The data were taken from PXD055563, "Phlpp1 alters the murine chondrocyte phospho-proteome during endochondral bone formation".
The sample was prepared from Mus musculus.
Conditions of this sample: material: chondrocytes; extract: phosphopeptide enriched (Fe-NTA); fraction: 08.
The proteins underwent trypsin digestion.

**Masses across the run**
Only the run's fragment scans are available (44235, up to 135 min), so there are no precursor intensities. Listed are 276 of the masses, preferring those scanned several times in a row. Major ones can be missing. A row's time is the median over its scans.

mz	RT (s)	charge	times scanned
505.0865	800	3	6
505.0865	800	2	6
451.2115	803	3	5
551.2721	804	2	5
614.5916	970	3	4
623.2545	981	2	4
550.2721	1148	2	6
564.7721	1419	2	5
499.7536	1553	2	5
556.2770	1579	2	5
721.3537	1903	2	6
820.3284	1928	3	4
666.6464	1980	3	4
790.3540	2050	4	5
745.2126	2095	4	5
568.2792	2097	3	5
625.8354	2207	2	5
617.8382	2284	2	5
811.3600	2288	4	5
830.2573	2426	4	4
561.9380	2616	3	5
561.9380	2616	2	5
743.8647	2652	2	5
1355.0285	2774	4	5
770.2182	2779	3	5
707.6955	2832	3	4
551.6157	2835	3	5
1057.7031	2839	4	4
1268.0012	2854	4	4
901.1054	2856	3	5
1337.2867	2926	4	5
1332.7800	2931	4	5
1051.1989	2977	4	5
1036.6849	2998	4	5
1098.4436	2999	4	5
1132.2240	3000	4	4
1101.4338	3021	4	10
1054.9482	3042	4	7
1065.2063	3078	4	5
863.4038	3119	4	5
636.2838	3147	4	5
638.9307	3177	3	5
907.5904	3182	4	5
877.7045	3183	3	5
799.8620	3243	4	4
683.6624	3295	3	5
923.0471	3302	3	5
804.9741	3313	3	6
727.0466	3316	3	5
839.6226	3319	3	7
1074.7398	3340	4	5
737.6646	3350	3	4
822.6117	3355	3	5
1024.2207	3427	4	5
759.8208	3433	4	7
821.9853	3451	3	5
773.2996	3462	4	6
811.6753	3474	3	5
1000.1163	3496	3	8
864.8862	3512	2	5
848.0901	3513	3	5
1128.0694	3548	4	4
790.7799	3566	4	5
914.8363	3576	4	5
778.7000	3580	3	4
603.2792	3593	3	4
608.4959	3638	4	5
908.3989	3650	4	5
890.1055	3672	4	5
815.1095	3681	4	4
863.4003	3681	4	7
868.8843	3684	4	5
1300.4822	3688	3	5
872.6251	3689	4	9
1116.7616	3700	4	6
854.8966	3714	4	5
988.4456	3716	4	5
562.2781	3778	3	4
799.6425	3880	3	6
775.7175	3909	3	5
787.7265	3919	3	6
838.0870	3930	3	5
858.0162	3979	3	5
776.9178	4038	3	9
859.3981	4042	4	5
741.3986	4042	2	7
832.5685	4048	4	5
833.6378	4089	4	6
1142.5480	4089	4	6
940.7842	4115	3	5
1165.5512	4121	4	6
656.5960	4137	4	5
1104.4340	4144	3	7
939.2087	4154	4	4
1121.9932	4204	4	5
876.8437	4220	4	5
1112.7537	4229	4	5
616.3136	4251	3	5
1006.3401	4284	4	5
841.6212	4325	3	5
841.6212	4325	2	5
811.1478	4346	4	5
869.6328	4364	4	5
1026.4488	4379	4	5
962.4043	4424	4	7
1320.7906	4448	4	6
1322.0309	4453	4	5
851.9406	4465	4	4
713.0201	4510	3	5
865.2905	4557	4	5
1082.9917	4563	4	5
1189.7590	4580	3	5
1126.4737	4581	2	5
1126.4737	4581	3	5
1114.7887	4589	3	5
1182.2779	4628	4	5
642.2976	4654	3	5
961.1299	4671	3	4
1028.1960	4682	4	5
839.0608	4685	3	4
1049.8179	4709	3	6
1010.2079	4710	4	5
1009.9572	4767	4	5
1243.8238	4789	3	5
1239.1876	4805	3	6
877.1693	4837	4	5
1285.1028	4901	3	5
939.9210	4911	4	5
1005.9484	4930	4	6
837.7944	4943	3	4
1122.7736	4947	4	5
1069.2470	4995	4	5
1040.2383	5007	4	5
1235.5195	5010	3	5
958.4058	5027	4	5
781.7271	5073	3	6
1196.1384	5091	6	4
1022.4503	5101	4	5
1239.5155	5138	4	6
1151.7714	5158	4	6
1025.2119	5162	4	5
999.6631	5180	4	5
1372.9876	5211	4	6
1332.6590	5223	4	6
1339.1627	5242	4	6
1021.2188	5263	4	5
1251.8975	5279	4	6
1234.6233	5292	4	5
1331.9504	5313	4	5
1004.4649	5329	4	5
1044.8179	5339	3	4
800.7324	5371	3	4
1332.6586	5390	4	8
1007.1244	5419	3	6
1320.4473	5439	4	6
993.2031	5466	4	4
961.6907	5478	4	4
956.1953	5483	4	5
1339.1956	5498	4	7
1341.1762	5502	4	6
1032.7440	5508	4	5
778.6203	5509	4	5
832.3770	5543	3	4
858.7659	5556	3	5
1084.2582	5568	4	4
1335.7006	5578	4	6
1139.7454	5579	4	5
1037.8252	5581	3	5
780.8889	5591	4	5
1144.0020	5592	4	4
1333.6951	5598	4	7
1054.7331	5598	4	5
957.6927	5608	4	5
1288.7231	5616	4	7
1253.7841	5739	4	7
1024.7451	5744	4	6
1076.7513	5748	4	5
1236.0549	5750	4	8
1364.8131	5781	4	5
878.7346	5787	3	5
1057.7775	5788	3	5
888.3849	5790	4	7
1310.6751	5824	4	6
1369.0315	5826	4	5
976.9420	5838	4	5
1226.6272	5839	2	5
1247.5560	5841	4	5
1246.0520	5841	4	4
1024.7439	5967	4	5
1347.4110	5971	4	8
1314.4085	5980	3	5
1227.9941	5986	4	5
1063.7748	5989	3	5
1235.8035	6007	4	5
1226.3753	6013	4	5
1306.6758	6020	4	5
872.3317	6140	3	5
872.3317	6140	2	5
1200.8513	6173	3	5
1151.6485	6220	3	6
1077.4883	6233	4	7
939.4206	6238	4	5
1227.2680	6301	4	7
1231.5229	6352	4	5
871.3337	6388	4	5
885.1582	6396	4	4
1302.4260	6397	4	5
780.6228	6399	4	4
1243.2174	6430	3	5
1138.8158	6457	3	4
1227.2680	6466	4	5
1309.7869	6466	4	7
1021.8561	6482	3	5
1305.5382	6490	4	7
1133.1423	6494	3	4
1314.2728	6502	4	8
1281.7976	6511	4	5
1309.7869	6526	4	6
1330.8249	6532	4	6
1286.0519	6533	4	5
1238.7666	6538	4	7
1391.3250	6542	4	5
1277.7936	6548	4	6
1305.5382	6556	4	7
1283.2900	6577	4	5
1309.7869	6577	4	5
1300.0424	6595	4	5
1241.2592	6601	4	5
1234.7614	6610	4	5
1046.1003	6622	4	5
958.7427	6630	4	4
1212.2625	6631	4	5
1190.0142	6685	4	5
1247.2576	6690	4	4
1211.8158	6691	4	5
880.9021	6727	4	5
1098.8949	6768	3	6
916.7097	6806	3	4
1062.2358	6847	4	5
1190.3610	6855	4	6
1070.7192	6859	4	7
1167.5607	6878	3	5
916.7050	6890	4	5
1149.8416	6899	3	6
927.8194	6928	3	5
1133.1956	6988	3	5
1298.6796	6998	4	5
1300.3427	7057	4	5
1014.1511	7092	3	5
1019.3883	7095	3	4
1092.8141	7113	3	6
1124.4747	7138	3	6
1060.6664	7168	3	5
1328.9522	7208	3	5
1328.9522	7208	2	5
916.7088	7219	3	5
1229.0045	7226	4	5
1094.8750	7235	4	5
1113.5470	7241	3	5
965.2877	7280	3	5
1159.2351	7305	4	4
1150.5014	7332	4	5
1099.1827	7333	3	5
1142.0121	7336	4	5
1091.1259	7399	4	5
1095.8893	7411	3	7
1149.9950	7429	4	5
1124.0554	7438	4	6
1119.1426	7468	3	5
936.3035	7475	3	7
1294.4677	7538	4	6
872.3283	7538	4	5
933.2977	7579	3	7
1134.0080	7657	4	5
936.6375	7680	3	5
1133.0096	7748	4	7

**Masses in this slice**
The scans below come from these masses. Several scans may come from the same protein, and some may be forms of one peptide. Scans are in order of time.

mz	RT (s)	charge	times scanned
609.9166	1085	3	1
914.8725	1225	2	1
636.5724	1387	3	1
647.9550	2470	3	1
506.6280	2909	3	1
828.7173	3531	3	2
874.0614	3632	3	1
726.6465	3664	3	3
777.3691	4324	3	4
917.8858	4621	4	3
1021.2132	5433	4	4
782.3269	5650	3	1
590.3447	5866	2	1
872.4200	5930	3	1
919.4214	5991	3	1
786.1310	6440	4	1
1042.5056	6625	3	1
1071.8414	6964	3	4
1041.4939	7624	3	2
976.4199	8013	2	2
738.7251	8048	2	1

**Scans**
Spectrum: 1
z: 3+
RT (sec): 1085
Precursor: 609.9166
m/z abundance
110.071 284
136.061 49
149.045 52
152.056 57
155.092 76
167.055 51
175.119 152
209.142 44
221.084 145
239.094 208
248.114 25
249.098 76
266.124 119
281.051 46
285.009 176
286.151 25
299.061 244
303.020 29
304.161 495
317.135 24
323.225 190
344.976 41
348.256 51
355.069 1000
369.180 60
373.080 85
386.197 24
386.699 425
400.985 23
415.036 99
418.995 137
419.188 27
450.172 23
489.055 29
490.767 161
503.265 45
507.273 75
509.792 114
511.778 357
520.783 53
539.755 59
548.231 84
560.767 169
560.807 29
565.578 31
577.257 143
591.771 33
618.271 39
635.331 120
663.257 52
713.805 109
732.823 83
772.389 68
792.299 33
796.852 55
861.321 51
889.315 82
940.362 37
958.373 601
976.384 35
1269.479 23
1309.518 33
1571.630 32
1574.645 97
Labelled peaks: 175.119 = y1 +R | 304.161 = y2 +E | 419.188 = y3 +D | 548.231 = y4 +E | 663.257 = y5 +D | 792.299 = y6 +E | 772.389 = b4 | 386.699 = b4^2 | 286.151 = y2-H2O | 861.321 = y7-H3PO4 | 958.373 = y8-H3PO4 | 591.771 = b8-H3PO4^2 | 713.805 = b10-H3PO4^2 | 577.257 = precursor-H3PO4^3 | 110.071 = immonium H
Proposed sequence: [+304.2071]-HQSDPS[+79.9663]EDEDER, confident

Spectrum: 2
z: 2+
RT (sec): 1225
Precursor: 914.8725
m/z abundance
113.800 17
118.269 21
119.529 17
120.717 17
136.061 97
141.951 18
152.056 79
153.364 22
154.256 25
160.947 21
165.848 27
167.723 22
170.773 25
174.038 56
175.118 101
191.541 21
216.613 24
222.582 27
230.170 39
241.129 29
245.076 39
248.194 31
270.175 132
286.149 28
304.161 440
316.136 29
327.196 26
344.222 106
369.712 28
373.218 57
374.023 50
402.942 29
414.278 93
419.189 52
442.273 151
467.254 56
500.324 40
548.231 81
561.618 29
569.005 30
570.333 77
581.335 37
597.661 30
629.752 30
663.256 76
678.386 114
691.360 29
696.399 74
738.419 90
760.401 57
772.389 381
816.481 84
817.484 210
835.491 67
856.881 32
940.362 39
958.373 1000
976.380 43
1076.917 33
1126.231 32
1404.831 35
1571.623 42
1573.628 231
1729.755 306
Labelled peaks: 175.118 = y1 +R | 304.161 = y2 +E | 419.189 = y3 +D | 548.231 = y4 +E | 663.256 = y5 +D | 442.273 = b1 +[+304.2071]-H | 570.333 = b2 +Q | 772.389 = b4 +SD | 286.149 = y2-H2O | 958.373 = y8-H3PO4 | 414.278 = a1 | 245.076 = ED internal
Proposed sequence: [+304.2071]-HQSDPS[+79.9663]EDEDER picked at isotope +1, probable

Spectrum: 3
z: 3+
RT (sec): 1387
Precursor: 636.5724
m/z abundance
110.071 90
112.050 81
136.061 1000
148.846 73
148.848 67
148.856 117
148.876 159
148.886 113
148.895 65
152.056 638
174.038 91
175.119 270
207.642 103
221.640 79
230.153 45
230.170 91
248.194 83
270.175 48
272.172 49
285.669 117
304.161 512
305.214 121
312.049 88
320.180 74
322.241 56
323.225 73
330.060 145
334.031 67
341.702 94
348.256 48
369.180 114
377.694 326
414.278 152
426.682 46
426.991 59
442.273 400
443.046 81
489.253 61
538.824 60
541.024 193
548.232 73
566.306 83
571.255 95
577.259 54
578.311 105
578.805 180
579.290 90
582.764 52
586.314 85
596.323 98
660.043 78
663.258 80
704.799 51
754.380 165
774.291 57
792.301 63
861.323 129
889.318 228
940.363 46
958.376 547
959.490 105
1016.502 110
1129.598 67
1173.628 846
Compared with scan 1, this peptide measures about 79.97 Da heavier. Recurring here: that scan's y1, y2, y4, y5 and y6. Moved by the same mass, divided by the ion's charge: scan 1's b4^2 to 426.682.
Labelled peaks: 175.119 = y1 +R | 304.161 = y2 +E | 548.232 = y4 +ED | 663.258 = y5 +D | 792.301 = y6 +E | 442.273 = b1 +[+304.2071]-H | 221.640 = b1^2 | 285.669 = b2^2 +Q | 426.682 = b4^2 +S[+79.9663]D | 774.291 = y6-H2O | 861.323 = y7-H3PO4 | 958.376 = y8-H3PO4 | 320.180 = b3-H3PO4^2 | 754.380 = b4-H3PO4 | 377.694 = b4-H3PO4^2 | 414.278 = a1 | 110.071 = immonium H | 305.214 = whole tag
Proposed sequence: [+304.2071]-HQS[+79.9663]DPS[+79.9663]EDEDER, confident

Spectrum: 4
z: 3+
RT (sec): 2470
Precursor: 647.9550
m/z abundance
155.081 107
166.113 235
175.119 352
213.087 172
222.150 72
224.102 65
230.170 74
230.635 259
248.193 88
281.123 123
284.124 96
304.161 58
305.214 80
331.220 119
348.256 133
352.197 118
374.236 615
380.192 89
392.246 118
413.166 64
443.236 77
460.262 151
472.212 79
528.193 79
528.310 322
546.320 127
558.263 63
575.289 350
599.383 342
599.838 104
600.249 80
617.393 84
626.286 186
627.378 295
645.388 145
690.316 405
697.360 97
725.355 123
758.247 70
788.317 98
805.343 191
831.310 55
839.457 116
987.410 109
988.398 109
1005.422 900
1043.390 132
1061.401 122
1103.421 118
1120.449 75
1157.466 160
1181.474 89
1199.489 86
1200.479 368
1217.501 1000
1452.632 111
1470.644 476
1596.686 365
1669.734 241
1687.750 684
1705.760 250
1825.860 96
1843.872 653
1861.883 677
Labelled peaks: 175.119 = y1 +R | 331.220 = y2 +R | 166.113 = y2^2 | 460.262 = y3 +E | 230.635 = y3^2 | 575.289 = y4 +D | 690.316 = y5 +D | 805.343 = y6 +D | 1005.422 = y8 +AE | 1120.449 = y9 +D | 1217.501 = y10 +P | 1470.644 = y13 +PGV | 472.212 = b1 +[+304.2071]-S[+79.9663] | 626.286 = b3 +PG | 725.355 = b4 +V | 443.236 = y3-NH3 | 558.263 = y4-NH3 | 788.317 = y6-NH3 | 987.410 = y8-H2O | 988.398 = y8-NH3 | 1103.421 = y9-NH3 | 1199.489 = y10-H2O | 1200.479 = y10-NH3 | 600.249 = y10-H2O^2 | 1452.632 = y13-H2O | 528.310 = b3-H3PO4 | 627.378 = b4-H3PO4 | 839.457 = b6-H3PO4 | 697.360 = a4 | 155.081 = PG internal | 213.087 = PD internal | 284.124 = PDA internal | 413.166 = PDAE internal | 528.193 = PDAED internal | 305.214 = whole tag
Proposed sequence: [+304.2071]-S[+79.9663]PGVPDAEDDDERR, confident

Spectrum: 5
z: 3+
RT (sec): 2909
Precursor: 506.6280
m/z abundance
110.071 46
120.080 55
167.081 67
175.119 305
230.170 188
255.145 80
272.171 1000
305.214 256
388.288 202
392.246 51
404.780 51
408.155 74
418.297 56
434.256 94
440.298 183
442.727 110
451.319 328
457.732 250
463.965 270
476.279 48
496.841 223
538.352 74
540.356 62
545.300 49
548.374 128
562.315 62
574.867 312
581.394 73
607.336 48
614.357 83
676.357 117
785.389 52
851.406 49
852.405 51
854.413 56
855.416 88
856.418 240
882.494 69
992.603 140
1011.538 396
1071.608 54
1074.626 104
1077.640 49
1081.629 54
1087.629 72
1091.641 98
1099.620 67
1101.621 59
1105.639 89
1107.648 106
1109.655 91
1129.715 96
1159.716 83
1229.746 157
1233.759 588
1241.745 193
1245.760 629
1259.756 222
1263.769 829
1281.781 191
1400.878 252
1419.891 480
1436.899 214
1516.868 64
Labelled peaks: 175.119 = y1 +R | 272.171 = y2 +P | 404.780 = b2^2 +[+304.2071]-K[+304.2071]A | 440.298 = b3^2 +A | 496.841 = b4^2 +L | 540.356 = b5^2 +S | 255.145 = y2-NH3 | 574.867 = b6-H3PO4^2 | 305.214 = whole tag
Proposed sequence: [+304.2071]-K[+304.2071]AALSS[+79.9663]PR, confident

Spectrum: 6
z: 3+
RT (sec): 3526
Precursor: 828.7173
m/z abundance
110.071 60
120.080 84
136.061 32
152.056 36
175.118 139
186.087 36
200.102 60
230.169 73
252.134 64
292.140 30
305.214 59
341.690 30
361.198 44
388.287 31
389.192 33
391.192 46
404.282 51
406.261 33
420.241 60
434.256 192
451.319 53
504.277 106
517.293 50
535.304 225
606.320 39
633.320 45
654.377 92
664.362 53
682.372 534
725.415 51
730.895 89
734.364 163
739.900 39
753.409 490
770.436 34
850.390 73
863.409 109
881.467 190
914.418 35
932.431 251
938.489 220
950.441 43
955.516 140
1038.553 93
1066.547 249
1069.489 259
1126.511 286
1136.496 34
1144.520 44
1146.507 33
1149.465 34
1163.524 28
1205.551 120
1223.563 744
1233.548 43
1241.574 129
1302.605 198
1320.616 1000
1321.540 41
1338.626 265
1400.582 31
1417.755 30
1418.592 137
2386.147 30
Labelled peaks: 175.118 = y1 +R | 391.192 = y3 +SE | 504.277 = y4 +L | 633.320 = y5 +E | 734.364 = y6 +T | 863.409 = y7 +E | 1321.540 = y11 | 1418.592 = y12 +P | 434.256 = b1 +[+304.2071]-E | 535.304 = b2 +T | 682.372 = b3 +F | 753.409 = b4 +A | 881.467 = b5 +Q | 938.489 = b6 +G | 1066.547 = b7 +Q | 932.431 = y8-H3PO4 | 1069.489 = y9-H3PO4 | 1149.465 = y9-H2O | 1126.511 = y10-H3PO4 | 1223.563 = y11-H3PO4 | 1320.616 = y12-H3PO4 | 1400.582 = y12-H2O | 517.293 = b2-H2O | 664.362 = b3-H2O | 1146.507 = b18-H2O^2 | 406.261 = a1 | 654.377 = a3 | 725.415 = a4 | 1038.553 = a7 | 186.087 = QG internal | 200.102 = AQ internal | 252.134 = PPG internal | 292.140 = PGH internal | 389.192 = PPGH internal | 110.071 = immonium H | 120.080 = immonium F | 305.214 = whole tag
Proposed sequence: [+304.2071]-ETFAQGQPPGHS[+79.9663]ETELSER, confident

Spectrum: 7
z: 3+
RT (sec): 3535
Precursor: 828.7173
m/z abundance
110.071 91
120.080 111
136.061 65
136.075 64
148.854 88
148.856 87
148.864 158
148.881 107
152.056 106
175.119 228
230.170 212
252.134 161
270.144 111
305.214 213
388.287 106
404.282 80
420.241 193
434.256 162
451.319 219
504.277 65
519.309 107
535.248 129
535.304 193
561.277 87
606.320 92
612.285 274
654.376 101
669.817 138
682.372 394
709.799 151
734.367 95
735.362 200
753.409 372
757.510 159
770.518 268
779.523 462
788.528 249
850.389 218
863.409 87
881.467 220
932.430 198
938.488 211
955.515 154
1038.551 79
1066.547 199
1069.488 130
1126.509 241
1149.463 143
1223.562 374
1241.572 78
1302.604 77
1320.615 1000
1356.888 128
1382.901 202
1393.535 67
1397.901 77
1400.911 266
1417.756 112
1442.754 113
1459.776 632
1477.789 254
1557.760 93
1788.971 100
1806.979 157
Same precursor as scan 6 and at about the same time. The peaks in common include scan 6's b4, b5, b6, b7, y1, y4, y6 and y7.
Labelled peaks: 175.119 = y1 +R | 504.277 = y4 +LSE | 734.367 = y6 +TE | 863.409 = y7 +E | 709.799 = y12^2 | 434.256 = b1 +[+304.2071]-E | 535.304 = b2 +T | 682.372 = b3 +F | 753.409 = b4 +A | 881.467 = b5 +Q | 938.488 = b6 +G | 1066.547 = b7 +Q | 932.430 = y8-H3PO4 | 1069.488 = y9-H3PO4 | 1149.463 = y9-H2O | 535.248 = y9-H3PO4^2 | 1126.509 = y10-H3PO4 | 1223.562 = y11-H3PO4 | 612.285 = y11-H3PO4^2 | 1320.615 = y12-H3PO4 | 654.376 = a3 | 1038.551 = a7 | 252.134 = PPG internal | 110.071 = immonium H | 120.080 = immonium F | 305.214 = whole tag
Proposed sequence: [+304.2071]-ETFAQGQPPGHS[+79.9663]ETELSER, confident

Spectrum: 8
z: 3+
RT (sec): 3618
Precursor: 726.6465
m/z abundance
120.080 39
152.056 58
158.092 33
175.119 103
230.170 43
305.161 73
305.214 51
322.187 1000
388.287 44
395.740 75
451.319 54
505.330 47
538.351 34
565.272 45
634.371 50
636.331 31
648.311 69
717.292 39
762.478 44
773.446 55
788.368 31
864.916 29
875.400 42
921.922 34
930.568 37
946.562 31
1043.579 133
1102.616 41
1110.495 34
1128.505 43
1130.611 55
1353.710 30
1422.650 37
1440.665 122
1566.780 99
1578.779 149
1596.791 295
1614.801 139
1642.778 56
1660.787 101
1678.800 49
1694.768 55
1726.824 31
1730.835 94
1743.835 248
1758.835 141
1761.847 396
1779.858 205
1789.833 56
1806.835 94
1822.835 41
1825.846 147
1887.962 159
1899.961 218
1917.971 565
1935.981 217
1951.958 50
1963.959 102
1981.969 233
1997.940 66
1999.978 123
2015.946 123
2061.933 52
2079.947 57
Labelled peaks: 175.119 = y1 +R | 322.187 = y2 +F | 565.272 = y5 +AGD | 505.330 = b2 +[+304.2071]-SL | 634.371 = b3 +E | 395.740 = b4^2 +R | 158.092 = y1-NH3 | 305.161 = y2-NH3 | 648.311 = y6-CH4SO | 773.446 = b4-NH3 | 1043.579 = b7-H3PO4 | 1130.611 = b8-H3PO4 | 120.080 = immonium F | 305.214 = whole tag
Proposed sequence: [+304.2071]-SLERPSS[+79.9663]SAS[+79.9663]M[+15.9949]AGDFR, possible; else [+304.2071]-SLERPSSS[+79.9663]AS[+79.9663]M[+15.9949]AGDFR, unlikely; else [+304.2071]-SLERPS[+79.9663]SSAS[+79.9663]M[+15.9949]AGDFR, unlikely
The doubt is over which residue is modified.

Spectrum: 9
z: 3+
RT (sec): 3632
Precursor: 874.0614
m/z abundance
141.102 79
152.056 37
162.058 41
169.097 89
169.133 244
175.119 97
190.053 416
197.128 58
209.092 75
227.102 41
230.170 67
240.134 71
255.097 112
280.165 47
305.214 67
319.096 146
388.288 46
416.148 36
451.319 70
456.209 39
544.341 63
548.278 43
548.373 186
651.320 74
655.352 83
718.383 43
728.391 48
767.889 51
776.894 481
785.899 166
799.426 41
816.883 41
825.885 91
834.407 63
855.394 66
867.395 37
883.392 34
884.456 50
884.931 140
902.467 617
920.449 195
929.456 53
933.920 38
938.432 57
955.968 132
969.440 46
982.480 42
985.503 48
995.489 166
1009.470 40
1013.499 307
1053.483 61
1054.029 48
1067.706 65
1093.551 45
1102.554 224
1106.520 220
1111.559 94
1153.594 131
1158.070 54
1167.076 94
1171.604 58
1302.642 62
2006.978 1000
Labelled peaks: 175.119 = y1 +R | 548.278 = y5 | 718.383 = y7 +GL | 902.467 = y9 +PS | 825.885 = y16^2 | 883.392 = y17^2 +D | 933.920 = y18^2 +T | 969.440 = y19^2 +A | 1053.483 = y21^2 +PA | 190.053 = b1 +[+42.0106]-M[+15.9949] | 319.096 = b2 +E | 416.148 = b3 +P | 855.394 = b8 | 884.456 = y9-H2O | 985.503 = y10-H3PO4 | 1153.594 = y12-H3PO4 | 655.352 = y13-H3PO4^2 | 776.894 = y16-H3PO4^2 | 816.883 = y16-H2O^2 | 834.407 = y17-H3PO4^2 | 884.931 = y18-H3PO4^2 | 920.449 = y19-H3PO4^2 | 955.968 = y20-H3PO4^2 | 1054.029 = y22-H3PO4^2 | 1102.554 = y23-H3PO4^2 | 1167.076 = y24-H3PO4^2 | 255.097 = b2-CH4SO | 162.058 = a1 | 141.102 = PA-CO internal | 169.097 = PA internal | 169.133 = PV-CO internal | 197.128 = PV internal | 209.092 = EP-H2O internal | 227.102 = EP internal | 240.134 = PAA internal | 456.209 = PAATD internal
Proposed sequence: [+42.0106]-M[+15.9949]EPVPAATDGGERPAT[+79.9663]PSGLSASQR, confident

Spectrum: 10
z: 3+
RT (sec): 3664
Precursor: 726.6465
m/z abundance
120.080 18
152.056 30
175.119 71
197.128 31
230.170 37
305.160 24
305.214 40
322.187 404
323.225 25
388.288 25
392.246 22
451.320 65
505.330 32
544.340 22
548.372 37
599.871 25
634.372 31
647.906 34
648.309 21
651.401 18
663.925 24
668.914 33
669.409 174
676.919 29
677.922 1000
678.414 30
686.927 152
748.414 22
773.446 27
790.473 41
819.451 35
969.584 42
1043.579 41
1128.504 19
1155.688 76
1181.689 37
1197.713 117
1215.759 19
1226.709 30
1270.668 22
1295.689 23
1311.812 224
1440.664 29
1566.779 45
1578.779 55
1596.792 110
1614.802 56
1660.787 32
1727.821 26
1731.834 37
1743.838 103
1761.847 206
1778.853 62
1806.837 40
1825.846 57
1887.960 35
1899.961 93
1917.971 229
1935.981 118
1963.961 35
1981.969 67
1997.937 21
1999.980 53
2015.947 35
Labelled peaks: 175.119 = y1 +R | 322.187 = y2 +F | 392.246 = b1 +[+304.2071]-S | 505.330 = b2 +L | 634.372 = b3 +E | 790.473 = b4 +R | 305.160 = y2-NH3 | 648.309 = y6-CH4SO | 773.446 = b4-NH3 | 1043.579 = b7-H3PO4 | 120.080 = immonium F | 305.214 = whole tag
Proposed sequence: [+304.2071]-SLERPSS[+79.9663]S[+79.9663]ASM[+15.9949]AGDFR, unlikely; else [+304.2071]-SLERPSS[+79.9663]SAS[+79.9663]M[+15.9949]AGDFR, unlikely; else [+304.2071]-SLERPS[+79.9663]SS[+79.9663]ASM[+15.9949]AGDFR, unlikely; else [+304.2071]-SLERPS[+79.9663]SSAS[+79.9663]M[+15.9949]AGDFR, unlikely
The doubt is over which residue is modified.

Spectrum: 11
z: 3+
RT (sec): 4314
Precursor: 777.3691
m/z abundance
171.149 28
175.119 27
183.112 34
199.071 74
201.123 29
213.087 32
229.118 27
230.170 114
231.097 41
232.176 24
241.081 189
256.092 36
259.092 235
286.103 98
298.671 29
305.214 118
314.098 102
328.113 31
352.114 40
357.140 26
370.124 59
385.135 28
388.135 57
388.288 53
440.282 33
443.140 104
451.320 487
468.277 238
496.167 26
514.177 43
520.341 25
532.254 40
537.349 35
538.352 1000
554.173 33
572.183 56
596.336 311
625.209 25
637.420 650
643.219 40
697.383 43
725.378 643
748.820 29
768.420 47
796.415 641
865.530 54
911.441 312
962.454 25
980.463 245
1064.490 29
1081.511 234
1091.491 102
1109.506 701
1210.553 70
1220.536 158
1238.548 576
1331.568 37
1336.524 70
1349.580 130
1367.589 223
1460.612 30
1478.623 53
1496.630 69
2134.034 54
Labelled peaks: 451.320 = y1 +K[+304.2071] | 538.352 = y2 +S | 637.420 = y3 +V | 865.530 = y5 +EV | 468.277 = b1 +[+304.2071]-Y | 596.336 = b2 +Q | 725.378 = b3 +E | 796.415 = b4 +A | 911.441 = b5 +D | 1336.524 = b8 +S[+79.9663]EE | 520.341 = y2-H2O | 980.463 = b6-H3PO4 | 1109.506 = b7-H3PO4 | 1238.548 = b8-H3PO4 | 1367.589 = b9-H3PO4 | 1496.630 = b10-H3PO4 | 440.282 = a1 | 697.383 = a3 | 768.420 = a4 | 201.123 = EV-CO internal | 229.118 = EV internal | 231.097 = EE-CO internal | 241.081 = EE-H2O internal | 259.092 = EE internal | 370.124 = EEE-H2O internal | 388.135 = EEE internal | 305.214 = whole tag
Proposed sequence: [+304.2071]-YQEADS[+79.9663]EEEEVVSK[+304.2071], confident

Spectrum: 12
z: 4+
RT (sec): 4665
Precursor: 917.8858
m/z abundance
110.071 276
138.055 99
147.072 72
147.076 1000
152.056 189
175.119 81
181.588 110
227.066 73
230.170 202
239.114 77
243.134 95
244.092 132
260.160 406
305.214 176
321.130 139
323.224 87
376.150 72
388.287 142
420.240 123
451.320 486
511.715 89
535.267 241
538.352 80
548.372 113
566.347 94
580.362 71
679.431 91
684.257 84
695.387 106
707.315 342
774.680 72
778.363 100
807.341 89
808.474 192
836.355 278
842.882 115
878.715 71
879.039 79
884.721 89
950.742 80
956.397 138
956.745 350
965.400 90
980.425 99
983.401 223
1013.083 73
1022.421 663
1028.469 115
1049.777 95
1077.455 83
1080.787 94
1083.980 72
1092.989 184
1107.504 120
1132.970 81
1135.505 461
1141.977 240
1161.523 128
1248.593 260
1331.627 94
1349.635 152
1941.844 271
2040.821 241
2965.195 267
Labelled peaks: 147.076 = y1 +Q | 260.160 = y2 +L | 420.240 = b1 +[+304.2071]-D | 535.267 = b2 +D | 707.315 = b4 +GD | 836.355 = b5 +E | 965.400 = b6 +E | 1022.421 = b7 +G | 1135.505 = b8 +L | 1248.593 = b9 +L | 1349.635 = b10 +T | 956.397 = b14^2 | 2040.821 = b15 +E | 1077.455 = b16^2 +L | 1141.977 = b17^2 +E | 807.341 = b18^3 +H | 879.039 = b20^3 +SQ | 1013.083 = b24^3 | 243.134 = y2-NH3 | 1331.627 = b10-H2O | 778.363 = b12-H3PO4^2 | 842.882 = b13-H3PO4^2 | 1028.469 = b16-H3PO4^2 | 1092.989 = b17-H3PO4^2 | 1132.970 = b17-H2O^2 | 1161.523 = b18-H3PO4^2 | 1107.504 = a8 | 239.114 = TH internal | 244.092 = QD internal | 110.071 = immonium H | 305.214 = whole tag
Proposed sequence: [+304.2071]-DDGDEEGLLTHS[+79.9663]EEELEHSQDTDAEDGALQ, probable

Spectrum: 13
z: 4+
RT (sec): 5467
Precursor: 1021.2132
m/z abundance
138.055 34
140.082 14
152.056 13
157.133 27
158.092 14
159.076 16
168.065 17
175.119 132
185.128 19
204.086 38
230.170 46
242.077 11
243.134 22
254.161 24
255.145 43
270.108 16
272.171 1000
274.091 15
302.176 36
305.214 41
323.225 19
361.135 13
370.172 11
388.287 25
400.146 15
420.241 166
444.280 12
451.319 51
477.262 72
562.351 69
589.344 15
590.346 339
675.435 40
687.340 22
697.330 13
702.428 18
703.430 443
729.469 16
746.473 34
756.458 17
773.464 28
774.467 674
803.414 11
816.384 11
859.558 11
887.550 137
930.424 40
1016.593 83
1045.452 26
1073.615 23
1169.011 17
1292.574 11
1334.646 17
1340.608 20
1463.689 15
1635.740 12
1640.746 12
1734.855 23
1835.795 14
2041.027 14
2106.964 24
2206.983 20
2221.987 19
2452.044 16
Labelled peaks: none made
Proposed sequence: no peptide assigned

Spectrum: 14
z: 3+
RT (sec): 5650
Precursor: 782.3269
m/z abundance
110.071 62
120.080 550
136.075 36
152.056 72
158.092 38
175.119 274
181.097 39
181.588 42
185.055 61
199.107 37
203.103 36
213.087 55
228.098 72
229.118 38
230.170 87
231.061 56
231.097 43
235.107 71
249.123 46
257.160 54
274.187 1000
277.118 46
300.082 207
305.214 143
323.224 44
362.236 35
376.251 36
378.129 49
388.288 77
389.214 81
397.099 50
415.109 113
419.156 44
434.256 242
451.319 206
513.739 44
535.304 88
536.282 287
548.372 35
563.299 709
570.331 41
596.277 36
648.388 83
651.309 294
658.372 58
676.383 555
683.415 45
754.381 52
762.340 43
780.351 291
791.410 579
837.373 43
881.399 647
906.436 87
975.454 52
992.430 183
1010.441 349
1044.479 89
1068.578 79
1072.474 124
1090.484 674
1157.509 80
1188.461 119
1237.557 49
Labelled peaks: 175.119 = y1 +R | 274.187 = y2 +V | 389.214 = y3 +D | 536.282 = y4 +F | 651.309 = y5 +D | 780.351 = y6 +E | 881.399 = y7 +T | 1010.441 = y8 +E | 1157.509 = y9 +F | 434.256 = b1 +[+304.2071]-E | 563.299 = b2 +E | 676.383 = b3 +L | 791.410 = b4 +D | 906.436 = b5 +D | 1188.461 = b7 +S[+79.9663]D | 158.092 = y1-NH3 | 257.160 = y2-NH3 | 762.340 = y6-H2O | 992.430 = y8-H2O | 658.372 = b3-H2O | 975.454 = b6-H3PO4 | 1090.484 = b7-H3PO4 | 1237.557 = b8-H3PO4 | 535.304 = a2 | 648.388 = a3 | 203.103 = ET-CO internal | 213.087 = ET-H2O internal | 229.118 = LD internal | 231.061 = DD internal | 231.097 = ET internal | 249.123 = FE-CO internal | 277.118 = FE internal | 378.129 = DFD internal | 120.080 = immonium F | 305.214 = whole tag
Proposed sequence: [+304.2071]-EELDDS[+79.9663]DFETEDFDVR, confident

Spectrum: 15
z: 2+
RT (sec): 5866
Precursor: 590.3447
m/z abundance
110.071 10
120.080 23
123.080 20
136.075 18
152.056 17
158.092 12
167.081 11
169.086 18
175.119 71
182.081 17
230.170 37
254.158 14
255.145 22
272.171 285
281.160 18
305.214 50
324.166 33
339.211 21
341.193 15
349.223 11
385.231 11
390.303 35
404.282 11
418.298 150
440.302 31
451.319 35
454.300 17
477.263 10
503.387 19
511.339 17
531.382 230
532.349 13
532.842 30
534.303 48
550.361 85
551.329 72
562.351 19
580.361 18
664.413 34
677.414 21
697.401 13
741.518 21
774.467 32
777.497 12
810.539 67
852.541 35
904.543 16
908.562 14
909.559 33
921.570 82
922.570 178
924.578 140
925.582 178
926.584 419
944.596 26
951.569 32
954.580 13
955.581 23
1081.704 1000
Labelled peaks: 175.119 = y1 +R | 272.171 = y2 +P | 418.298 = b1 +[+304.2071]-L | 531.382 = b2 +L | 741.518 = b4 +PL | 158.092 = y1-NH3 | 255.145 = y2-NH3 | 341.193 = y3-H3PO4 | 551.329 = y5-H3PO4 | 664.413 = y6-H3PO4 | 810.539 = b5-H3PO4 | 390.303 = a1 | 503.387 = a2 | 305.214 = whole tag
Proposed sequence: [+304.2071]-LLPLS[+79.9663]PR, confident

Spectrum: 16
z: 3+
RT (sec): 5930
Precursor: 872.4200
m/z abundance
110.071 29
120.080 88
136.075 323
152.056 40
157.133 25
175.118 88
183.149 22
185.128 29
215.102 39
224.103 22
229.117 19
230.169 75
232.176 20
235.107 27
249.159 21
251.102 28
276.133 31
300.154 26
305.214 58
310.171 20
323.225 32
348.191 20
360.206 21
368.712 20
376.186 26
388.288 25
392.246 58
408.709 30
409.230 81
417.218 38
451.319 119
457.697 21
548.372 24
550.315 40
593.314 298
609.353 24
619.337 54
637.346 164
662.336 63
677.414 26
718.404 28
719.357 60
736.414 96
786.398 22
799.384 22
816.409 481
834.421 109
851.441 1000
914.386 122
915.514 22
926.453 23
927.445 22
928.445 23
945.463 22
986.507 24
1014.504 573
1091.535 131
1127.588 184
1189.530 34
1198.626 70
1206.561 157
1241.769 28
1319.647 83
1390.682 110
Labelled peaks: 175.118 = y1 +R | 409.230 = y3 +PH | 593.314 = y5 +PS | 914.386 = y8 +PGS[+79.9663] | 457.697 = y8^2 | 392.246 = b1 +[+304.2071]-S | 550.315 = b3 +TG | 637.346 = b4 +S | 736.414 = b5 +V | 851.441 = b6 +D | 1014.504 = b7 +Y | 1127.588 = b8 +L | 1198.626 = b9 +A | 662.336 = y6-H3PO4 | 719.357 = y7-H3PO4 | 816.409 = y8-H3PO4 | 408.709 = y8-H3PO4^2 | 1091.535 = y10-H3PO4 | 1206.561 = y11-H3PO4 | 1319.647 = y12-H3PO4 | 1390.682 = y13-H3PO4 | 619.337 = b4-H2O | 718.404 = b5-H2O | 609.353 = a4 | 986.507 = a7 | 157.133 = LA-CO internal | 185.128 = LA internal | 215.102 = VD internal | 229.117 = LD internal | 276.133 = FQ internal | 300.154 = ALD internal | 348.191 = YLA internal | 376.186 = LDF internal | 110.071 = immonium H | 120.080 = immonium F | 136.075 = immonium Y | 305.214 = whole tag
Proposed sequence: [+304.2071]-STGSVDYLALDFQPGS[+79.9663]PSPHR, confident

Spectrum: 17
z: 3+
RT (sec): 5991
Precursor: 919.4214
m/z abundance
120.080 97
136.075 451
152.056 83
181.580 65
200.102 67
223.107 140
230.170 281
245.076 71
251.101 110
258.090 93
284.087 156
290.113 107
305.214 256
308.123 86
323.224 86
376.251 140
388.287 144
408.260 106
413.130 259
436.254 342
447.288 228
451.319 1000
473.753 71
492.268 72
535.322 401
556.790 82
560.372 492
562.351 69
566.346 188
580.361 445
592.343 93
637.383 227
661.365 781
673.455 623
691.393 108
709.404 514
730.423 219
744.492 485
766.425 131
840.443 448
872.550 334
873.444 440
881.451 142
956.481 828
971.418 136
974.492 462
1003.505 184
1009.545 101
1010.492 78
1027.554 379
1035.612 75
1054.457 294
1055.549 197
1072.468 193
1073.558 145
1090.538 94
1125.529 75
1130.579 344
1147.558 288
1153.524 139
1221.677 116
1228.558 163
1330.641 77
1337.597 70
Labelled peaks: 451.319 = y1 +K[+304.2071] | 580.361 = y2 +E | 709.404 = y3 +E | 840.443 = y4 +M | 1003.505 = y5 +Y | 1090.538 = y6 +S | 1147.558 = y7 +G | 436.254 = b1 +[+304.2071]-M | 535.322 = b2 +V | 592.343 = b3 +G | 971.418 = b6 +S[+79.9663]PD | 1072.468 = b7 +T | 1228.558 = b9 +VG | 562.351 = y2-H2O | 691.393 = y3-H2O | 661.365 = b4-H3PO4 | 873.444 = b6-H3PO4 | 974.492 = b7-H3PO4 | 1054.457 = b7-H2O | 1073.558 = b8-H3PO4 | 1153.524 = b8-H2O | 1130.579 = b9-H3PO4 | 408.260 = a1 | 223.107 = SY-CO internal | 251.101 = SY internal | 290.113 = SYG-H2O internal | 308.123 = SYG internal | 136.075 = immonium Y | 305.214 = whole tag
Proposed sequence: [+304.2071]-MVGS[+79.9663]PDTVGMSYGSYMEEK[+304.2071], confident

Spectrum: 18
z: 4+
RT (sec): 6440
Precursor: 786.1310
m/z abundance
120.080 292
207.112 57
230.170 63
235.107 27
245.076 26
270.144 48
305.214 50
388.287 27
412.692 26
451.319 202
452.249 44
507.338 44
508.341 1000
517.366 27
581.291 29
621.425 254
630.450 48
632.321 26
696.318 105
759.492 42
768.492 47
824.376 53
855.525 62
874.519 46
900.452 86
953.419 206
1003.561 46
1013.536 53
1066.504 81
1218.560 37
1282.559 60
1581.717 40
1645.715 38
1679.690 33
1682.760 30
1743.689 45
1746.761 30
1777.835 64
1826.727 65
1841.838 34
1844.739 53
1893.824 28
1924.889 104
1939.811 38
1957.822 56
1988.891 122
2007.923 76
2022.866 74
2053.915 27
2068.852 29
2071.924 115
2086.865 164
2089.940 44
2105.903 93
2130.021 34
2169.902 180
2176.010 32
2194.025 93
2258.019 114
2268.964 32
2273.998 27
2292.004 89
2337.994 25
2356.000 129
Labelled peaks: 451.319 = y1 +K[+304.2071] | 508.341 = y2 +G | 621.425 = y3 +L | 768.492 = y4 +F | 855.525 = y5 +S | 452.249 = b1 +[+304.2071]-M[+15.9949] | 581.291 = b2 +E | 696.318 = b3 +D | 824.376 = b4 +Q | 953.419 = b5 +E | 1066.504 = b6 +L | 1743.689 = b11 | 1844.739 = b12 +T | 1957.822 = b13 +L | 2086.865 = b14 +E | 632.321 = b3-CH4SO | 1282.559 = b8-H3PO4 | 1645.715 = b11-H3PO4 | 1679.690 = b11-CH4SO | 1746.761 = b12-H3PO4 | 1826.727 = b12-H2O | 1893.824 = b13-CH4SO | 1939.811 = b13-H2O | 1988.891 = b14-H3PO4 | 2022.866 = b14-CH4SO | 2068.852 = b14-H2O | 2089.940 = b15-H3PO4 | 2169.902 = b15-H2O | 2268.964 = b16-H2O | 2356.000 = b17-H2O | 207.112 = SF-CO internal | 235.107 = SF internal | 245.076 = ED internal | 120.080 = immonium F | 305.214 = whole tag
Proposed sequence: [+304.2071]-M[+15.9949]EDQELM[+15.9949]S[+79.9663]PEHTLETVSFLGK[+304.2071], confident

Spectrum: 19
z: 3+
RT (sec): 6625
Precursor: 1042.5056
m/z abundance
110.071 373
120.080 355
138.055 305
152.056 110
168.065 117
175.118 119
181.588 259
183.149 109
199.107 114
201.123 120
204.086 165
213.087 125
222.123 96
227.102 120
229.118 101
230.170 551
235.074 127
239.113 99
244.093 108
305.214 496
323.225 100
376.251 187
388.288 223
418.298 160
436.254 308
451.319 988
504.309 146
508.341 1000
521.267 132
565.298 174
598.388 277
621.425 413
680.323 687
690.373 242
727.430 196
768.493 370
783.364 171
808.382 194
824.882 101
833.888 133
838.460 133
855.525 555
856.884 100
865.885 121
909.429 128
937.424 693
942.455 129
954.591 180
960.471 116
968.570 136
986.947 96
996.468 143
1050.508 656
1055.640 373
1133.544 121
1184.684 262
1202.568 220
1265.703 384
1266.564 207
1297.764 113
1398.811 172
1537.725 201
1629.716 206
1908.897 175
Against scan 18, this peptide measures about 16.00 Da lighter. The peaks in common include scan 18's y1, y2, y3, y4 and y5. Shifted by that mass: that scan's b1 to 436.254, b2 to 565.298, b3 to 680.323, b4 to 808.382, b5 to 937.424.
Labelled peaks: 451.319 = y1 +K[+304.2071] | 508.341 = y2 +G | 621.425 = y3 +L | 768.493 = y4 +F | 855.525 = y5 +S | 954.591 = y6 +V | 1055.640 = y7 +T | 1184.684 = y8 +E | 1297.764 = y9 +L | 1398.811 = y10 +T | 436.254 = b1 +[+304.2071]-M | 565.298 = b2 +E | 680.323 = b3 +D | 808.382 = b4 +Q | 937.424 = b5 +E | 1050.508 = b6 +L | 1133.544 = b7-CH4SO | 1266.564 = b8-H3PO4 | 1629.716 = b11-H3PO4 | 865.885 = b12-H3PO4^2 | 986.947 = b14-H3PO4^2 | 909.429 = a5 | 199.107 = PE-CO internal | 201.123 = TV internal | 227.102 = PE internal | 239.113 = HT internal | 244.093 = DQ internal | 110.071 = immonium H | 120.080 = immonium F | 305.214 = whole tag
Proposed sequence: [+304.2071]-MEDQELM[+15.9949]S[+79.9663]PEHTLETVSFLGK[+304.2071], confident

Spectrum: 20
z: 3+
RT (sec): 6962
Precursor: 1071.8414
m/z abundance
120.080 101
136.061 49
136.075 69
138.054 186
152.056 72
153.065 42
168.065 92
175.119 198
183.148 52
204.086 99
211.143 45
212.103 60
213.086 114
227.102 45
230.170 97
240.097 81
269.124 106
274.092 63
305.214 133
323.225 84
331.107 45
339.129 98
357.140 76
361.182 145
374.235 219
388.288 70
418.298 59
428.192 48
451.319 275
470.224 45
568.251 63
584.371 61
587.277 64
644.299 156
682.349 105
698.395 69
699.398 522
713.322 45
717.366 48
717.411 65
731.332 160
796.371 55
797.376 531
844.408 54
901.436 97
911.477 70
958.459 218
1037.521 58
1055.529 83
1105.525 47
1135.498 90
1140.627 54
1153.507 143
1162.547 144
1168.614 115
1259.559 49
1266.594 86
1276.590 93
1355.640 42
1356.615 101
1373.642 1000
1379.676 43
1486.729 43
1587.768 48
Labelled peaks: 175.119 = y1 +R | 361.182 = y3 +GE | 587.277 = y5 +PE | 644.299 = y6 +G | 731.332 = y7 +S | 844.408 = y8 +L | 901.436 = y9 +G | 958.459 = y10 +G | 1105.525 = y11 +F | 1162.547 = y12 +G | 1276.590 = y13 +N | 1373.642 = y14 +P | 1486.729 = y15 +L | 1587.768 = y16 +T | 682.349 = b3 +[+304.2071]-S[+79.9663]PL | 797.376 = b4 +D | 1153.507 = b8 | 1266.594 = b9 +L | 1379.676 = b10 +L | 713.322 = y7-H2O | 1259.559 = y13-NH3 | 1355.640 = y14-H2O | 1356.615 = y14-NH3 | 584.371 = b3-H3PO4 | 699.398 = b4-H3PO4 | 911.477 = b6-H3PO4 | 1055.529 = b8-H3PO4 | 1135.498 = b8-H2O | 1168.614 = b9-H3PO4 | 183.148 = PL-CO internal | 211.143 = PL internal | 212.103 = PN internal | 213.086 = DP internal | 227.102 = PE internal | 269.124 = PNG internal | 357.140 = PDSG internal | 470.224 = PDSGL internal | 120.080 = immonium F | 305.214 = whole tag
Proposed sequence: [+304.2071]-S[+79.9663]PLDPDSGLLSC[+57.0215]TLPNGFGGLSGPEGER, confident

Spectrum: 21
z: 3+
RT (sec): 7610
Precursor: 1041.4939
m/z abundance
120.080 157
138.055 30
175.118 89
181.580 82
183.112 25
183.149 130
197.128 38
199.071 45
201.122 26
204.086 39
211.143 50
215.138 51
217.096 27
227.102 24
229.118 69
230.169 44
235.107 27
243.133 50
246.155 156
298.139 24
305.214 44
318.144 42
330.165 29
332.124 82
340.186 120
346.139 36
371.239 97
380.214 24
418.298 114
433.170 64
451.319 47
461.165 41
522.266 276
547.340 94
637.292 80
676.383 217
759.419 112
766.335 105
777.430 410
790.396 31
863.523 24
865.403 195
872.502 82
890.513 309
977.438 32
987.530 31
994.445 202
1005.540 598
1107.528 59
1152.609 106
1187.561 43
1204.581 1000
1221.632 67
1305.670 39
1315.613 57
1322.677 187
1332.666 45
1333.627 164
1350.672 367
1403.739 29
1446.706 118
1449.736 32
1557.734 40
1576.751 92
Labelled peaks: 175.118 = y1 +R | 246.155 = y2 +A | 522.266 = y4 +FE | 637.292 = y5 +D | 766.335 = y6 +E | 865.403 = y7 +V | 994.445 = y8 +E | 1107.528 = y9 +I | 1204.581 = y10 +P | 1333.627 = y11 +E | 1446.706 = y12 +L | 418.298 = b1 +[+304.2071]-L | 547.340 = b2 +E | 676.383 = b3 +E | 777.430 = b4 +T | 890.513 = b5 +L | 1005.540 = b6 +D | 1152.609 = b7 +F | 1187.561 = y10-NH3 | 1315.613 = y11-H2O | 1557.734 = y13-H2O | 759.419 = b4-H2O | 872.502 = b5-H2O | 987.530 = b6-H2O | 1221.632 = b8-H3PO4 | 1350.672 = b9-H3PO4 | 1449.736 = b10-H3PO4 | 183.149 = PI-CO internal | 197.128 = TL-H2O internal | 201.122 = LD-CO internal | 211.143 = PI internal | 215.138 = TL internal | 227.102 = EP internal | 229.118 = LD internal | 243.133 = EL internal | 330.165 = TLD internal | 340.186 = LEP internal | 120.080 = immonium F | 305.214 = whole tag
Proposed sequence: [+304.2071]-LEETLDFS[+79.9663]EVELEPIEVEDFEAR, confident

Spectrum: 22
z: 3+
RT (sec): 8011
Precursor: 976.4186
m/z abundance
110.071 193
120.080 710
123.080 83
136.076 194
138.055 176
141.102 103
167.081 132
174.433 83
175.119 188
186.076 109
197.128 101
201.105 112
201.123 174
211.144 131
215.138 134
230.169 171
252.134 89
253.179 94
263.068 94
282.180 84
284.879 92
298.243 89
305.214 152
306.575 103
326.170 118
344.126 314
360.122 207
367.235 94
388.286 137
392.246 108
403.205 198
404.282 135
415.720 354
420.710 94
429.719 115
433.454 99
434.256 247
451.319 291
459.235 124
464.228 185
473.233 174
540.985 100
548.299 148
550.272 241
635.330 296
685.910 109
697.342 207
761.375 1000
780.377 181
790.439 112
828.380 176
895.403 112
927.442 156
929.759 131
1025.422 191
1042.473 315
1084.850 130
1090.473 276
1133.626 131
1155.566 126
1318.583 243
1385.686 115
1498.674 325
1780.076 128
Labelled peaks: 175.119 = y1 +R | 403.205 = y5 | 550.272 = y6 +F | 697.342 = y7 +F | 828.380 = y8 +M | 1090.473 = y10 +FD | 1318.583 = y12 +DI | 434.256 = b1 +[+304.2071]-E | 548.299 = b3 +GG | 635.330 = b4 +S | 1498.674 = y14-CH4SO | 761.375 = b6-H3PO4 | 1025.422 = b8-H2O | 360.122 = PM[+15.9949]D internal | 120.080 = immonium F | 305.214 = whole tag
Proposed sequence: [+304.2071]-EGGSGS[+79.9663]PSFSSPM[+15.9949]DIFDMFFGGGGR picked at isotope +1, probable

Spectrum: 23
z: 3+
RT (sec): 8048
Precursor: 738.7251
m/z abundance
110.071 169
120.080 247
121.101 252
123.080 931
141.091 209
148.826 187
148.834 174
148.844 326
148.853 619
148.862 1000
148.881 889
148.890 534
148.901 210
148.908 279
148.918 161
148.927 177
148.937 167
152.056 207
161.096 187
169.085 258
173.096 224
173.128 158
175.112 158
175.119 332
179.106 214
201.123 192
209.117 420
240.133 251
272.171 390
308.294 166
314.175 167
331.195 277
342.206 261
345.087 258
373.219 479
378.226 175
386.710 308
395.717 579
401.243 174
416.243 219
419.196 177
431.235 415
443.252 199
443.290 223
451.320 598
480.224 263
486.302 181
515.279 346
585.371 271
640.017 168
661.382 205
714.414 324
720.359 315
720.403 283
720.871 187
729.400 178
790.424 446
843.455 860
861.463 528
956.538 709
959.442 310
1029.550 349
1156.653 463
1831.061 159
Labelled peaks: 175.119 = y1 +R | 272.171 = y2 +P | 373.219 = y3 +T | 486.302 = y4 +I | 585.371 = y5 +V | 714.414 = y6 +E | 843.455 = y7 +E | 956.538 = y8 +L | 1156.653 = y10 +SL | 959.442 = b6 | 661.382 = b4-H3PO4 | 790.424 = b5-H3PO4 | 861.463 = b6-H3PO4 | 443.252 = SLLE internal
Proposed sequence: [+304.2071]-TVS[+79.9663]SEAVSLLEEVITPR, possible; else [+304.2071]-TVSS[+79.9663]EAVSLLEEVITPR, possible; else [+304.2071]-T[+79.9663]VSSEAVSLLEEVITPR, unlikely
The doubt is over which residue is modified.

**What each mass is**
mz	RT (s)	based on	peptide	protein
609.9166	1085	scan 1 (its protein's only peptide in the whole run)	[+304.2071]-HQSDPS[+79.9663]EDEDER	Sgk3 (rests on one peptide)
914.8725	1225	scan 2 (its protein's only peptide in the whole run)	[+304.2071]-HQSDPS[+79.9663]EDEDER picked at isotope +1	Sgk3 (rests on one peptide)
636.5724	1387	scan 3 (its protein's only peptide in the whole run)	[+304.2071]-HQS[+79.9663]DPS[+79.9663]EDEDER	Sgk3 (rests on one peptide)
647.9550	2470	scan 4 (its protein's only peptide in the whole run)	[+304.2071]-S[+79.9663]PGVPDAEDDDERR	Peg10 (rests on one peptide)
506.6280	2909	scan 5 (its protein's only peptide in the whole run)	[+304.2071]-K[+304.2071]AALSS[+79.9663]PR	Ints3 (rests on one peptide)
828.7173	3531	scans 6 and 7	[+304.2071]-ETFAQGQPPGHS[+79.9663]ETELSER	Atp10a
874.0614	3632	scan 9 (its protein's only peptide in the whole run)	[+42.0106]-M[+15.9949]EPVPAATDGGERPAT[+79.9663]PSGLSASQR	Camlg (rests on one peptide)
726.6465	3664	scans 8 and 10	[+304.2071]-SLERPSS[+79.9663]SAS[+79.9663]M[+15.9949]AGDFR (site uncertain)	Sorbs2
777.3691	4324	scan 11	[+304.2071]-YQEADS[+79.9663]EEEEVVSK[+304.2071]	Atp10a
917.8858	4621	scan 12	[+304.2071]-DDGDEEGLLTHS[+79.9663]EEELEHSQDTDAEDGALQ	Raly
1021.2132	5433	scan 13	not assigned	-
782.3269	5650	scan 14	[+304.2071]-EELDDS[+79.9663]DFETEDFDVR	Ctnna1
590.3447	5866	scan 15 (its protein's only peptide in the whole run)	[+304.2071]-LLPLS[+79.9663]PR	Cdc6 (rests on one peptide)
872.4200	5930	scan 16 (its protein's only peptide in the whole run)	[+304.2071]-STGSVDYLALDFQPGS[+79.9663]PSPHR	Gab2 (rests on one peptide)
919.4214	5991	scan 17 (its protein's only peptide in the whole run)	[+304.2071]-MVGS[+79.9663]PDTVGMSYGSYMEEK[+304.2071]	Erg (rests on one peptide)
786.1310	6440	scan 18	[+304.2071]-M[+15.9949]EDQELM[+15.9949]S[+79.9663]PEHTLETVSFLGK[+304.2071]	Nes
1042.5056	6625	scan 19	[+304.2071]-MEDQELM[+15.9949]S[+79.9663]PEHTLETVSFLGK[+304.2071]	Nes
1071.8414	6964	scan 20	[+304.2071]-S[+79.9663]PLDPDSGLLSC[+57.0215]TLPNGFGGLSGPEGER	Senp3
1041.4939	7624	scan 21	[+304.2071]-LEETLDFS[+79.9663]EVELEPIEVEDFEAR	Amfr
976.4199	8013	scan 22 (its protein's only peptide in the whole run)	[+304.2071]-EGGSGS[+79.9663]PSFSSPM[+15.9949]DIFDMFFGGGGR picked at isotope +1	Dnaja4 (rests on one peptide)
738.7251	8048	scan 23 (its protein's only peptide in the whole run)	[+304.2071]-TVS[+79.9663]SEAVSLLEEVITPR (site uncertain)	Nat10 (rests on one peptide)

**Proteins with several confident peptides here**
- Scans 6, 7 and 11: 2 peptides of Phospholipid-transporting ATPase VA (Atp10a, O54827). These scans cover residues 465-478 and 1337-1355 of its 1508 residues.